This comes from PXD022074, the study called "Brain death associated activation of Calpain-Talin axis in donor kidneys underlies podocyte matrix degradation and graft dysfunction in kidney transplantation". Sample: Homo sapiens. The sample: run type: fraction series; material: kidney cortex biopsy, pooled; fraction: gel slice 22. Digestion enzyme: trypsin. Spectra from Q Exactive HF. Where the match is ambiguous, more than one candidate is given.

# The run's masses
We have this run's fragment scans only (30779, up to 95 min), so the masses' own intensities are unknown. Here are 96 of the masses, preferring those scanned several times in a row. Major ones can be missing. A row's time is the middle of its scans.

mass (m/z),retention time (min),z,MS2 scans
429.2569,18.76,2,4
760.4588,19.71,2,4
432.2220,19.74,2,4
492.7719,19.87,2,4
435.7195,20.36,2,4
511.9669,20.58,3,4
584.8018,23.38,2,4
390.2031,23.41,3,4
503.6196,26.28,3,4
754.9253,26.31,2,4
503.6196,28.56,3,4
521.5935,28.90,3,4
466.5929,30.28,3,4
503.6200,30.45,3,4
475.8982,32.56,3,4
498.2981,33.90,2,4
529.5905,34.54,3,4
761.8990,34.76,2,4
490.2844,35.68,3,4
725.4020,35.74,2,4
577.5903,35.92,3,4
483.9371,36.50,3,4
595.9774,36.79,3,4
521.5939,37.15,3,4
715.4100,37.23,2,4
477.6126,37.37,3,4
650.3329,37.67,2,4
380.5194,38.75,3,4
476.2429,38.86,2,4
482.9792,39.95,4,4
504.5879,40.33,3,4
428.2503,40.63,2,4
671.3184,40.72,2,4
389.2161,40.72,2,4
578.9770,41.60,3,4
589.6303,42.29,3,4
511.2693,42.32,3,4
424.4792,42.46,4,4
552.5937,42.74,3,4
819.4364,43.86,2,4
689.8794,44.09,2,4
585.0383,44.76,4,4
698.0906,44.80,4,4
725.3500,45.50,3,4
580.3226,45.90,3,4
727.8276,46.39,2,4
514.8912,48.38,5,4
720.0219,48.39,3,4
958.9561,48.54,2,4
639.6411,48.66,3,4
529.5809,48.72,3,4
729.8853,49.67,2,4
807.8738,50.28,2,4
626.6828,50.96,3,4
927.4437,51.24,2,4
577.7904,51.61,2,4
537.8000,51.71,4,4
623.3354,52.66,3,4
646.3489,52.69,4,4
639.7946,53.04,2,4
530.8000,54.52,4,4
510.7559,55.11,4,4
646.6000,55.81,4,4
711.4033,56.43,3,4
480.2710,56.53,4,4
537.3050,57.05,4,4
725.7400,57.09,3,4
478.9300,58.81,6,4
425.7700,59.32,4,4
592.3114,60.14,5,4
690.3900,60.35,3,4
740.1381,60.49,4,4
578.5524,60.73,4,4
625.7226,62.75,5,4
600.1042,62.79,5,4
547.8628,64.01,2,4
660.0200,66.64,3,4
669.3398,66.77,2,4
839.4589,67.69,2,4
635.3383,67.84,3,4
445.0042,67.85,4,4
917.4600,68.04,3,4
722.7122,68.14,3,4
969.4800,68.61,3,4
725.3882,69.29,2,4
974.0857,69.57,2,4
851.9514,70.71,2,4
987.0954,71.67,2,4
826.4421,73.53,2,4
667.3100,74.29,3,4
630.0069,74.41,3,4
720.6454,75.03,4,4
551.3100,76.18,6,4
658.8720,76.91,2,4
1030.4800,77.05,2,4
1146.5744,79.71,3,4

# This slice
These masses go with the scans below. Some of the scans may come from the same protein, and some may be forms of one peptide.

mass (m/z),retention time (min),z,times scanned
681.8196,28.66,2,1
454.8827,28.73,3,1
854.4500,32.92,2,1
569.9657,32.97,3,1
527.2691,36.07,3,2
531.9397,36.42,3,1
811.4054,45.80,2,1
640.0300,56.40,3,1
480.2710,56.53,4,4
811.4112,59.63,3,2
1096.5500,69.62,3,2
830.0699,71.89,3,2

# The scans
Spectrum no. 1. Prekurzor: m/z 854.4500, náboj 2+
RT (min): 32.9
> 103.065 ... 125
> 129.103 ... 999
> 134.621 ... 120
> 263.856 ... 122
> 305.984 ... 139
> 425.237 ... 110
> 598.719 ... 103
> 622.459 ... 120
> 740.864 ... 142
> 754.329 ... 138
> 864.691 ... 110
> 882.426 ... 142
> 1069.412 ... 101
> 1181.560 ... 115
Annotated peaks: 740.864 = y13 2+ | 754.329 = y6 | 882.426 = y7 | 1181.560 = y10
Likeliest peptide: KVAEVALDKGC(cam)SQFR
Probability correct: 90%
Also possible: none close
From: Thialysine N-epsilon-acetyltransferase (SAT2, Q96F10)

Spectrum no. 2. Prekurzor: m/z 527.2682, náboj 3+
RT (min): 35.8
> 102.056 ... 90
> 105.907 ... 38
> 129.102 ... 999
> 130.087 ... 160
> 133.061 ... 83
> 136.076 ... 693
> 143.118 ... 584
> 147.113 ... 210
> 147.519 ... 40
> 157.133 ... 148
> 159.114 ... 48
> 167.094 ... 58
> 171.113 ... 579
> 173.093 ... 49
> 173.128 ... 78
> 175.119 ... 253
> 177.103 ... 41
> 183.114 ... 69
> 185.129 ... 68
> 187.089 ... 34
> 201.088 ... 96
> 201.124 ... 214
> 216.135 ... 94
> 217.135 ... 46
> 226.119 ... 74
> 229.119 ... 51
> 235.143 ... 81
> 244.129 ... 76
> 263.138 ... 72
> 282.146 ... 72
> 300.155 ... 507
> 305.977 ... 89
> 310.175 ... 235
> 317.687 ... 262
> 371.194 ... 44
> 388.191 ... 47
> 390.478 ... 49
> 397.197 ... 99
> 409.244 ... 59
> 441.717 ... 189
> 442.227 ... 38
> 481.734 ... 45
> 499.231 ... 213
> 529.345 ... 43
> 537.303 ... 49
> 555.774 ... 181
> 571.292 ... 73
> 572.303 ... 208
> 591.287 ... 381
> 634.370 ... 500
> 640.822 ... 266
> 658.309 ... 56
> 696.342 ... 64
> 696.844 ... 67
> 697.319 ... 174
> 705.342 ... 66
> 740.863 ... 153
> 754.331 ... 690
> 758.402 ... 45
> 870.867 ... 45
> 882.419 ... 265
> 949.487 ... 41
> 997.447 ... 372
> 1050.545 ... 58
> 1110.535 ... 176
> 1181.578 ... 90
Relative to scan 1, the neutral mass is about 128.10 Da lighter. Shared peaks include scan 1's y6, y7, y10 and y13 2+.
Annotated peaks: 102.056 = imm E | 143.118 = a2 | 157.133 = internal AL-CO | 171.113 = b2 | 173.093 = internal AE-CO | 175.119 = y1 | 185.129 = internal AL | 201.088 = internal AE | 201.124 = internal EV-CO | 216.135 = internal DK-CO | 229.119 = internal EV | 244.129 = internal DK | 282.146 = b3-H2O | 300.155 = b3 | 371.194 = internal AEVA | 441.717 = y7 2+ | 499.231 = y8 2+ | 555.774 = y9 2+ | 591.287 = y10 2+ | 640.822 = y11 2+ | 696.342 = y12-H2O 2+ | 696.844 = y12-NH3 2+ | 697.319 = y5 | 705.342 = y12 2+ | 740.863 = y13 2+ | 754.331 = y6 | 882.419 = y7 | 997.447 = y8 | 1110.535 = y9 | 1181.578 = y10
Likeliest peptide: VAEVALDKGC(cam)SQFR
Probability correct: 99%
Also possible: none close
From: Thialysine N-epsilon-acetyltransferase (SAT2, Q96F10)

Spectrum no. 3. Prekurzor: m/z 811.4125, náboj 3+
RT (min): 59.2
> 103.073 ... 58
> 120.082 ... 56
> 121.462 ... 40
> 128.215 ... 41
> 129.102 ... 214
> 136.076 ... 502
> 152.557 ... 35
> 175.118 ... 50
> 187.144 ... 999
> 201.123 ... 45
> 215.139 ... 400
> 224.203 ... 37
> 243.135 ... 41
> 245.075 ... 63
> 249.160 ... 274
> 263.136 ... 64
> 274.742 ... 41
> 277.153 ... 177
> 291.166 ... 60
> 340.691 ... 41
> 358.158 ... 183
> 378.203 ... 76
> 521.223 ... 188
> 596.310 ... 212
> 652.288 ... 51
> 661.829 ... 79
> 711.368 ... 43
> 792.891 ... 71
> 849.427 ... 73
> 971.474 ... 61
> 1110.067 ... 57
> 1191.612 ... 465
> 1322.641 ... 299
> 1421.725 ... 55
Annotated peaks: 129.102 = y1-H2O | 136.076 = imm Y | 187.144 = a2 | 215.139 = b2 | 243.135 = internal LE | 245.075 = internal ED | 249.160 = internal IY-CO | 277.153 = internal IY | 291.166 = y3 | 358.158 = internal LED | 378.203 = b3 | 521.223 = internal YLED | 596.310 = y11 2+ | 661.829 = y12 2+ | 711.368 = y13 2+ | 792.891 = y14 2+ | 849.427 = y15 2+ | 971.474 = y17 2+ | 1191.612 = y11 | 1322.641 = y12 | 1421.725 = y13
Likeliest peptide: TIYLEDIYVMPEYRGQGIGSK
Probability correct: 90%
Also possible: none close
From: Thialysine N-epsilon-acetyltransferase (SAT2, Q96F10)

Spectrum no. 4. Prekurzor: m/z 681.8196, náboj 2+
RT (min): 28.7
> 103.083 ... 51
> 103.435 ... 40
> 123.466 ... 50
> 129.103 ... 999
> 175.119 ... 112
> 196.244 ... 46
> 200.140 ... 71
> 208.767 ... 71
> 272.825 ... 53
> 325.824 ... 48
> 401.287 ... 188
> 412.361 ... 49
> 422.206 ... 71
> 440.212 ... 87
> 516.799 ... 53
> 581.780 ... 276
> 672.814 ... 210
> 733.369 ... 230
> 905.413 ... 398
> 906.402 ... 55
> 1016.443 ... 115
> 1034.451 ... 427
Annotated peaks: 175.119 = y1 | 200.140 = internal AK | 401.287 = y3 | 440.212 = b4-H2O | 581.780 = y10 2+ | 672.814 = precursor-H2O 2+ | 733.369 = y6 | 905.413 = y8 | 1016.443 = y9-H2O | 1034.451 = y9
Likeliest peptide: EAKEGDC(cam)GDILR
Probability correct: 99%
Also possible: none close
From: Thialysine N-epsilon-acetyltransferase (SAT2, Q96F10)

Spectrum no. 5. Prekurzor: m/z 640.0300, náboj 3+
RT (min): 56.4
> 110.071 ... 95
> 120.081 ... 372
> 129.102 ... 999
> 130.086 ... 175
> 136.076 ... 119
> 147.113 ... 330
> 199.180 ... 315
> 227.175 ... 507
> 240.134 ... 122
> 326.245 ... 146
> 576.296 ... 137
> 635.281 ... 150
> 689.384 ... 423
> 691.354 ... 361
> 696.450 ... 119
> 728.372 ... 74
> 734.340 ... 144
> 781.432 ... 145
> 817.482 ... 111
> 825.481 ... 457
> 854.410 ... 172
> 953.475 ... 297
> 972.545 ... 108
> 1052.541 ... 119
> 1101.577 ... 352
Annotated peaks: 120.081 = imm F | 129.102 = y1-H2O | 130.086 = y1-NH3 | 147.113 = y1 | 199.180 = a2 | 227.175 = b2 | 576.296 = y5 | 689.384 = y6 | 696.450 = b6 | 817.482 = y7 | 825.481 = b7 | 972.545 = b8 | 1101.577 = b9
Likeliest peptide: LIRELAEFEKLSDQVK
Probability correct: 90%
Also possible: none close
From: Thialysine N-epsilon-acetyltransferase (SAT2, Q96F10)

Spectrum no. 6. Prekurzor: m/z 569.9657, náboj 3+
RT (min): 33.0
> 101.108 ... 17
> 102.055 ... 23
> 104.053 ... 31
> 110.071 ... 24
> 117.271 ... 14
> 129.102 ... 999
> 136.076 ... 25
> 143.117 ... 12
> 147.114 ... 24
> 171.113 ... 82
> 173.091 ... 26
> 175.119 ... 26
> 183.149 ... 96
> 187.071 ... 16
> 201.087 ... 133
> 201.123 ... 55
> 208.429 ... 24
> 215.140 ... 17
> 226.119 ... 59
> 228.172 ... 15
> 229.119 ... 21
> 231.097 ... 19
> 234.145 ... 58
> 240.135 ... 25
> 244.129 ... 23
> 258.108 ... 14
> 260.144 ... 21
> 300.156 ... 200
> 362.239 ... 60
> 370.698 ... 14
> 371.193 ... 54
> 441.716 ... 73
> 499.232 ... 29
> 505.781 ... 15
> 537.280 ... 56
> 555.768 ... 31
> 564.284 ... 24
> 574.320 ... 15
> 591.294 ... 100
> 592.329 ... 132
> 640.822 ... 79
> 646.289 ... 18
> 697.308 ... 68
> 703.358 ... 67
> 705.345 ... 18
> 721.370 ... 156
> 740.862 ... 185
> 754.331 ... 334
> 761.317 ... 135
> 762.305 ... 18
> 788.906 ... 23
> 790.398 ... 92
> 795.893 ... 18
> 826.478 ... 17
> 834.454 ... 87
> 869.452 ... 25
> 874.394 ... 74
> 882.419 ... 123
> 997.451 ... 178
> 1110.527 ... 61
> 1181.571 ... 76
Same neutral mass as scan 1, in a different charge state and at about the same time. The peaks in common include scan 1's y6, y7, y10 and y13 2+.
Annotated peaks: 101.108 = a1 | 102.055 = imm E | 175.119 = y1 | 228.172 = b2 | 300.156 = internal VAE | 371.193 = internal AEVA | 441.716 = y7 2+ | 499.232 = y8 2+ | 537.280 = y4 | 555.768 = y9 2+ | 564.284 = precursor-NH3 3+ | 591.294 = y10 2+ | 640.822 = y11 2+ | 697.308 = y5 | 705.345 = y12 2+ | 740.862 = y13 2+ | 754.331 = y6 | 790.398 = y14 2+ | 826.478 = b8 | 882.419 = y7 | 997.451 = y8 | 1110.527 = y9 | 1181.571 = y10
Likeliest peptide: KVAEVALDKGC(cam)SQFR
Probability correct: 99%
Also possible: none close
From: Thialysine N-epsilon-acetyltransferase (SAT2, Q96F10)
Probable second peptide in the scan: MKGEAEDILETEKSK, 3+, precursor 569.95. Ions: 147.114 = y1 | 234.145 = y2 | 260.144 = b2 | 362.239 = y3 | 592.329 = y5 | 646.289 = b6 | 721.370 = y6 | 761.317 = b7 | 834.454 = y7 | 874.394 = b8

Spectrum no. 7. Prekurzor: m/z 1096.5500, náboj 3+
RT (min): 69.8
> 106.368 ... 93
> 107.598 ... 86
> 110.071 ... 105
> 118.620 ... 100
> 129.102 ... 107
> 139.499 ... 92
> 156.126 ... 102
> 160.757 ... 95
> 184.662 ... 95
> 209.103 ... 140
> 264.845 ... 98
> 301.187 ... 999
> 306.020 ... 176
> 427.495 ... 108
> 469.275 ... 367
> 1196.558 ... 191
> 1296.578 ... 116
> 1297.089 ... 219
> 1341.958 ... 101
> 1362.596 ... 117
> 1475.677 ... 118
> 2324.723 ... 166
Annotated peaks: 110.071 = imm H | 129.102 = y1-H2O | 301.187 = y3 | 469.275 = y5 | 1196.558 = b21 2+ | 1296.578 = b23 2+ | 1297.089 = b23 2+ isotope | 1475.677 = b14
Likeliest peptide: ISEEALRADGFGDNPFYHC(cam)LVAEILPAPGK as its M+1 isotope
Probability correct: 60%
Also possible: none close
From: Thialysine N-epsilon-acetyltransferase (SAT2, Q96F10), if the peptide is right

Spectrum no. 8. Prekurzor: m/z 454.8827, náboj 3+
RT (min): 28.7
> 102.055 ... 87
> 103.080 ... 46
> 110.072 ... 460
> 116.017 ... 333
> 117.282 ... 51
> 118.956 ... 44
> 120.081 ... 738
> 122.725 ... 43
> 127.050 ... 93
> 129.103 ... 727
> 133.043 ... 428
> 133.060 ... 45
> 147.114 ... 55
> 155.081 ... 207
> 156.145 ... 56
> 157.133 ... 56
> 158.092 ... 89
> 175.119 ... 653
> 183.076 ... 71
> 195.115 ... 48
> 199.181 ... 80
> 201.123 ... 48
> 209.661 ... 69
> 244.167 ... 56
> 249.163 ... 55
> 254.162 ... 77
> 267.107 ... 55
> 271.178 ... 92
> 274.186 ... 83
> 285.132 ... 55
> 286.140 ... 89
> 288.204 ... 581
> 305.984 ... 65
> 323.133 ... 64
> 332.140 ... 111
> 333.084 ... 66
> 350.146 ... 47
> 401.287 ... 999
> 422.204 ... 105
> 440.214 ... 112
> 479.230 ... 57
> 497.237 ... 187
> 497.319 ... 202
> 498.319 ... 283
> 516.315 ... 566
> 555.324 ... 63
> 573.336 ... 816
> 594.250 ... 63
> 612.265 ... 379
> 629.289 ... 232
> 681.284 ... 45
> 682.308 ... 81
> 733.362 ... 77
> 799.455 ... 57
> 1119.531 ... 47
The same neutral mass as scan 4, in a different charge state and at about the same time. The peaks in common include scan 4's y1, y3 and y6.
Annotated peaks: 102.055 = a1 | 133.043 = imm C(cam) | 158.092 = y1-NH3 | 175.119 = y1 | 183.076 = b2-H2O | 271.178 = y2-NH3 | 286.140 = internal GDI | 288.204 = y2 | 333.084 = internal GDC(cam) | 401.287 = y3 | 440.214 = b4-H2O | 497.237 = b5-H2O | 516.315 = y4 | 555.324 = y5-H2O | 573.336 = y5 | 612.265 = b6-H2O | 733.362 = y6
Likeliest peptide: EAKEGDC(cam)GDILR
Probability correct: 99%
Also possible: none close
From: Thialysine N-epsilon-acetyltransferase (SAT2, Q96F10)

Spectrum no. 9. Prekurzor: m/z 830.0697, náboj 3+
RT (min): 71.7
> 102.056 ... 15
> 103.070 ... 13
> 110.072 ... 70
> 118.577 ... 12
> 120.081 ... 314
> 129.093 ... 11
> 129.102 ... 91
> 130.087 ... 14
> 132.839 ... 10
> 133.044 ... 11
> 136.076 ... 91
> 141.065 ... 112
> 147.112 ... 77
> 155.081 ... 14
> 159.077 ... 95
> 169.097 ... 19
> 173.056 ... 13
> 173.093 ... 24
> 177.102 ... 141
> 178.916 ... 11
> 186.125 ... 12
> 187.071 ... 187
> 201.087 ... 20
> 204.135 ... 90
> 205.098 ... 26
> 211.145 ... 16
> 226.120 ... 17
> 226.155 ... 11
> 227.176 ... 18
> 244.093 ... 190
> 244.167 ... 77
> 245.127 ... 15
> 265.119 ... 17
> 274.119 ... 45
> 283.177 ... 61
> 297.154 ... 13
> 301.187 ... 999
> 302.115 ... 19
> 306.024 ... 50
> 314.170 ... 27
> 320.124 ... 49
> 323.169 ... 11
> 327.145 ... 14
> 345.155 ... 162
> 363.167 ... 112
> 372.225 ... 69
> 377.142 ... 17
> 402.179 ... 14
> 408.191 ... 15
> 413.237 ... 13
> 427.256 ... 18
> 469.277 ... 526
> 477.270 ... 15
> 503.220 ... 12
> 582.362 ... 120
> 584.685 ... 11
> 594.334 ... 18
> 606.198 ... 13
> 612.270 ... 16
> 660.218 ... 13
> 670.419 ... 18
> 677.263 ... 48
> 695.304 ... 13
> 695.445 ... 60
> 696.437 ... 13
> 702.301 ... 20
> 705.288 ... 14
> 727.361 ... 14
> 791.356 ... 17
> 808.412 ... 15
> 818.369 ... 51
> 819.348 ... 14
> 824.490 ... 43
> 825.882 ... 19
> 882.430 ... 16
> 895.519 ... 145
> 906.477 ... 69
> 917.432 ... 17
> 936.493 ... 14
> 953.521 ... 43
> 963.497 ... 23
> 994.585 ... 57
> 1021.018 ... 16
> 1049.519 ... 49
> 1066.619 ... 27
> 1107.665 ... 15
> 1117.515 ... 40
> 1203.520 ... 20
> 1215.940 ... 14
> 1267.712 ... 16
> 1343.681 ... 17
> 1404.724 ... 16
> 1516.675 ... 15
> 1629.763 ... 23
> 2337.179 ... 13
Annotated peaks: 102.056 = imm E | 110.072 = imm H | 120.081 = imm F | 129.102 = y1-H2O | 130.087 = y1-NH3 | 133.044 = imm C(cam) | 136.076 = imm Y | 147.112 = y1 | 155.081 = internal PG | 159.077 = a2 | 169.097 = internal PA | 173.056 = internal DG | 173.093 = internal AE-CO | 177.102 = internal GF-CO | 186.125 = y2-H2O | 187.071 = b2 | 201.087 = internal AE | 204.135 = y2 | 205.098 = internal GF | 211.145 = internal LP | 226.120 = internal APG | 227.176 = internal IL | 244.093 = b3 | 245.127 = internal PF | 274.119 = internal C(cam)L | 283.177 = y3-H2O | 301.187 = y3 | 314.170 = internal AEI | 320.124 = internal DGF | 323.169 = internal PAPG | 372.225 = y4 | 377.142 = internal DGFG | 408.191 = internal PFY | 413.237 = internal LVAE | 427.256 = internal AEIL | 469.277 = y5 | 582.362 = y6 | 660.218 = b7-NH3 | 677.263 = b7 | 695.445 = y7 | 818.369 = internal PFYHC(cam)L | 824.490 = y8 | 895.519 = y9 | 906.477 = y16 2+ | 963.497 = y17 2+ | 994.585 = y10 | 1021.018 = y18 2+ | 1049.519 = y19 2+ | 1107.665 = y11 | 1267.712 = y12
Likeliest peptide: ADGFGDNPFYHC(cam)LVAEILPAPGK
Probability correct: 99%
Also possible: none close
From: Thialysine N-epsilon-acetyltransferase (SAT2, Q96F10)

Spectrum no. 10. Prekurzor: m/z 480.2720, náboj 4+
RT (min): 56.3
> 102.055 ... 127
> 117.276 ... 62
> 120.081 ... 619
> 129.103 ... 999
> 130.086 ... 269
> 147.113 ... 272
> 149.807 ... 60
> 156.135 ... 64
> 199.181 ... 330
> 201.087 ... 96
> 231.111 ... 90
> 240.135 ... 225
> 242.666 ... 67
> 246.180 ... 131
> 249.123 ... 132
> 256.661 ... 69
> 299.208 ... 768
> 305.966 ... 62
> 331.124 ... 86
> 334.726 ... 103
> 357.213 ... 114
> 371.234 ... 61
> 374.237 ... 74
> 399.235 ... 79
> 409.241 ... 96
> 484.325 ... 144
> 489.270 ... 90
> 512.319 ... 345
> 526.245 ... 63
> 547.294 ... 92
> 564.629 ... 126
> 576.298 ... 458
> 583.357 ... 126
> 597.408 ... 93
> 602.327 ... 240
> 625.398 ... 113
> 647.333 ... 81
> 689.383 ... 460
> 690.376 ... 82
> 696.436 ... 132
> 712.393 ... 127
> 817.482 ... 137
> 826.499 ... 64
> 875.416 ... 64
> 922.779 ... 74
Same neutral mass as scan 5, at another charge and at about the same time. Recurring here: scan 5's b6, y1, y5, y6 and y7.
Annotated peaks: 102.055 = imm E | 120.081 = imm F | 129.103 = y1-H2O | 130.086 = y1-NH3 | 147.113 = y1 | 199.181 = a2 | 201.087 = internal AE | 246.180 = y2 | 256.661 = b4 2+ | 331.124 = internal SDQ | 357.213 = y3-NH3 | 374.237 = y3 | 399.235 = internal IRE | 409.241 = y7 2+ | 484.325 = a4 | 489.270 = y4 | 512.319 = b4 | 547.294 = y9 2+ | 564.629 = y14 3+ | 576.298 = y5 | 597.408 = a5 | 602.327 = y15 3+ | 625.398 = b5 | 647.333 = y11 2+ | 689.383 = y6 | 696.436 = b6 | 817.482 = y7
Likeliest peptide: LIRELAEFEKLSDQVK
Probability correct: 99%
Also possible: none close
From: Thialysine N-epsilon-acetyltransferase (SAT2, Q96F10)

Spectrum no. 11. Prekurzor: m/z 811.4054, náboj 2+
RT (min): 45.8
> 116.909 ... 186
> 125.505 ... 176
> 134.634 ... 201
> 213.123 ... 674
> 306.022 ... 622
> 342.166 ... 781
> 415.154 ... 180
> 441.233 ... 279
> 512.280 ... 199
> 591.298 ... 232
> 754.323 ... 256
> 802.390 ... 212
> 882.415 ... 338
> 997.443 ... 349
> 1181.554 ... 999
Compared with scan 2, this peptide measures about 42.01 Da heavier. Recurring here: scan 2's y6, y7, y8, y10 and y10 2+. Shifted by that mass: scan 2's b2 to 213.123, b3 to 342.166.
Annotated peaks: 213.123 = b2 | 342.166 = b3 | 441.233 = b4 | 512.280 = b5 | 591.298 = y10 2+ | 754.323 = y6 | 802.390 = precursor-H2O 2+ | 882.415 = y7 | 997.443 = y8 | 1181.554 = y10
Likeliest peptide: (ac)-VAEVALDKGC(cam)SQFR
Probability correct: 90%
Also possible: none close
From: Thialysine N-epsilon-acetyltransferase (SAT2, Q96F10)

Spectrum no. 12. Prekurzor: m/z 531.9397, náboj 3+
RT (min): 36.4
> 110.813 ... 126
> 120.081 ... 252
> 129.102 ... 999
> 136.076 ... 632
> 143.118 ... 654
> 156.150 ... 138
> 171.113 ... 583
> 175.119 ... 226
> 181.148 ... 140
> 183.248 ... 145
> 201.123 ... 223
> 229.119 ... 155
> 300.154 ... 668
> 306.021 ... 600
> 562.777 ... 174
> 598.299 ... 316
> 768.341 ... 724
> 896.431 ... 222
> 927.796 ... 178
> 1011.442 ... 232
Relative to scan 2, this peptide measures about 14.01 Da heavier. Recurring here: scan 2's b2, b3 and y1. Shifted by that mass, divided by the ion's charge: that scan's y6 to 768.341, y7 to 896.431, y9 2+ to 562.777, y10 2+ to 598.299.
Annotated peaks: 120.081 = imm F | 143.118 = a2 | 171.113 = b2 | 175.119 = y1 | 201.123 = internal EV-CO | 229.119 = internal EV | 300.154 = b3 | 562.777 = y9 2+ | 598.299 = y10 2+ | 768.341 = y6 | 896.431 = y7
Likeliest peptide: VAEVALDKGC(pam)SQFR
Probability correct: 70%
Also possible: none close
From: Thialysine N-epsilon-acetyltransferase (SAT2, Q96F10), if the peptide is right

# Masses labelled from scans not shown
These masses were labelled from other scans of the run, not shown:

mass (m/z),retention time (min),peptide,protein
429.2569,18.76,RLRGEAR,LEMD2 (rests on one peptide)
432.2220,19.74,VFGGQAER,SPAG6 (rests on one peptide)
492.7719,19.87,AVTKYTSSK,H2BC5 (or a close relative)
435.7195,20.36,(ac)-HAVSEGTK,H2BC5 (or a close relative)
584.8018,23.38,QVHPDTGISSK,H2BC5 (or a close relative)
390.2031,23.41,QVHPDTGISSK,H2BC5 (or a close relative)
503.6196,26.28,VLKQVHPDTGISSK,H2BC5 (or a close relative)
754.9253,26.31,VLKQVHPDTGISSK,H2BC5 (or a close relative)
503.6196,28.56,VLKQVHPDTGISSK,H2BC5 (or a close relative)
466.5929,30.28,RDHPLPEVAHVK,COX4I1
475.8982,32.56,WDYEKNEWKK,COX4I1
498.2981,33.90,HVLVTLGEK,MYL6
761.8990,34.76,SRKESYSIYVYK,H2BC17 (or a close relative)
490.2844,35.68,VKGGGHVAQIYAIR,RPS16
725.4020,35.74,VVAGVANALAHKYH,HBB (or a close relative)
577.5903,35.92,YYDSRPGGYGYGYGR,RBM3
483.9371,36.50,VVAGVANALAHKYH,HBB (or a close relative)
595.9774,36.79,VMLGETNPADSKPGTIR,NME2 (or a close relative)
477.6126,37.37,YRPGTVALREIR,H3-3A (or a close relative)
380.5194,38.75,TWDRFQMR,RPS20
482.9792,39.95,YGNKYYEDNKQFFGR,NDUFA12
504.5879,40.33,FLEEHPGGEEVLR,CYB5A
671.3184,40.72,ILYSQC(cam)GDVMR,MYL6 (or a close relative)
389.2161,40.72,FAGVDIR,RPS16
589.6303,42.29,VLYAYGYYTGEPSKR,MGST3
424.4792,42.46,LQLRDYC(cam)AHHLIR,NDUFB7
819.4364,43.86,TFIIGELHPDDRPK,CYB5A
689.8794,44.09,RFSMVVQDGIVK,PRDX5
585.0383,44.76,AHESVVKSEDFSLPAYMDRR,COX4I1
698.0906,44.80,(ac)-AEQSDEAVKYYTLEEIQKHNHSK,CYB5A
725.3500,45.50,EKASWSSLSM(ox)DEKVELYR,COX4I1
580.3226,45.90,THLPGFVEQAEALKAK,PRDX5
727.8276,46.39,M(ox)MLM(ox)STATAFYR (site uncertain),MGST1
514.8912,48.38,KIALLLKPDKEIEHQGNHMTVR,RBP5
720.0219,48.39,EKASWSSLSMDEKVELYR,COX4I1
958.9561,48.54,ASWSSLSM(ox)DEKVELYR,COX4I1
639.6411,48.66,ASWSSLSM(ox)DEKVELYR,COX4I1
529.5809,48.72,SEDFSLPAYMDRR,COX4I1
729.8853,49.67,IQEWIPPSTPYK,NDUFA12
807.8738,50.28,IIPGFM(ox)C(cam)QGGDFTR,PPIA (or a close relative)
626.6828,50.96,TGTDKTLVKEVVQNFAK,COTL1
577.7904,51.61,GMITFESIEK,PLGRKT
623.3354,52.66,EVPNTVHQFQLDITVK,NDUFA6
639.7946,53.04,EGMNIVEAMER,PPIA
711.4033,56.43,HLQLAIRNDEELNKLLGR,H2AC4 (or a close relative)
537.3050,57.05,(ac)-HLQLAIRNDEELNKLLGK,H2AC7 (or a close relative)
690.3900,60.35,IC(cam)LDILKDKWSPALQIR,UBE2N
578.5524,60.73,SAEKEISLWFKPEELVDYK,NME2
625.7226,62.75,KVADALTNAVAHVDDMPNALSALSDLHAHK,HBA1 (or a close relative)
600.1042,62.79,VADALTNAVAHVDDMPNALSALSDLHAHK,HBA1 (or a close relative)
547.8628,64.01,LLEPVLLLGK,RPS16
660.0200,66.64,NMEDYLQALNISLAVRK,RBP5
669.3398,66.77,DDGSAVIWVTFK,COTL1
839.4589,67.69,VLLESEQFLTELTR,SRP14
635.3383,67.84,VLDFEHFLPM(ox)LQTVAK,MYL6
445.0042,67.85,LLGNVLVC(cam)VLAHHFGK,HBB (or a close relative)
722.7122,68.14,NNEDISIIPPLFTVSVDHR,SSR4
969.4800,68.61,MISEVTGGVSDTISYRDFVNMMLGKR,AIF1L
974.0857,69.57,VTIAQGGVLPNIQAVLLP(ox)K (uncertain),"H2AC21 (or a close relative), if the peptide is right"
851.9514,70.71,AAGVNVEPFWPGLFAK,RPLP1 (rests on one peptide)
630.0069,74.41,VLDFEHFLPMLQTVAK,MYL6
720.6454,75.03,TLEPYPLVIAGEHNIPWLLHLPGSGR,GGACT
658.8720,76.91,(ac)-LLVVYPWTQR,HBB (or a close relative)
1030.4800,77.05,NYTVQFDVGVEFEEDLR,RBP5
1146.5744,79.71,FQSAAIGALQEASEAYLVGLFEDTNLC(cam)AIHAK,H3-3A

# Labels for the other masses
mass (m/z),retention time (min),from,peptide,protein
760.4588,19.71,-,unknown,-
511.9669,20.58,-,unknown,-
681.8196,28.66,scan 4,EAKEGDC(cam)GDILR,SAT2
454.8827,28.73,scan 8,EAKEGDC(cam)GDILR,SAT2
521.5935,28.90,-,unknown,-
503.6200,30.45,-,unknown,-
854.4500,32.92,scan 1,KVAEVALDKGC(cam)SQFR,SAT2
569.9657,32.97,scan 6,KVAEVALDKGC(cam)SQFR,SAT2
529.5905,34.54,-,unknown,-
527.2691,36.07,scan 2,VAEVALDKGC(cam)SQFR,SAT2
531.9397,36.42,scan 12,VAEVALDKGC(pam)SQFR (uncertain),"SAT2, if the peptide is right"
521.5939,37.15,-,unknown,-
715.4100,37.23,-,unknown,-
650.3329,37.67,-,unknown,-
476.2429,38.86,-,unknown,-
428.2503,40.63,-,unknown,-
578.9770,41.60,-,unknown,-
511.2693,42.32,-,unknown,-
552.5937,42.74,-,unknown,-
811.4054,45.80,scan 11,(ac)-VAEVALDKGC(cam)SQFR,SAT2
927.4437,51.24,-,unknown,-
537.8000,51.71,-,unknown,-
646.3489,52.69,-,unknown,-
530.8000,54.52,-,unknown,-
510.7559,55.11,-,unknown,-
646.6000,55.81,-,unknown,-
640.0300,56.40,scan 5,LIRELAEFEKLSDQVK,SAT2
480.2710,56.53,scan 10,LIRELAEFEKLSDQVK,SAT2
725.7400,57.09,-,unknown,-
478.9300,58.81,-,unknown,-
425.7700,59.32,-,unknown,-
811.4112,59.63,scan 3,TIYLEDIYVMPEYRGQGIGSK,SAT2
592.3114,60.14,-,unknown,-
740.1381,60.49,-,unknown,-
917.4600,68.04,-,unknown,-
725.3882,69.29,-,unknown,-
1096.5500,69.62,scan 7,ISEEALRADGFGDNPFYHC(cam)LVAEILPAPGK as its M+1 isotope (uncertain),"SAT2, if the peptide is right"
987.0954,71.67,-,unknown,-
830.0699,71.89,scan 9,ADGFGDNPFYHC(cam)LVAEILPAPGK,SAT2
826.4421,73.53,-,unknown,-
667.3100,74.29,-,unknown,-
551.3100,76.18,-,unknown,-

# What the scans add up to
- Scans 1, 2, 3, 4, 5, 6, 8, 9, 10 and 11: 6 peptides of Thialysine N-epsilon-acetyltransferase (SAT2, Q96F10). These scans cover residues 8-35, 43-65, 88-108 and 112-126 of its 170 residues. Scans 7 and 12 may belong here too.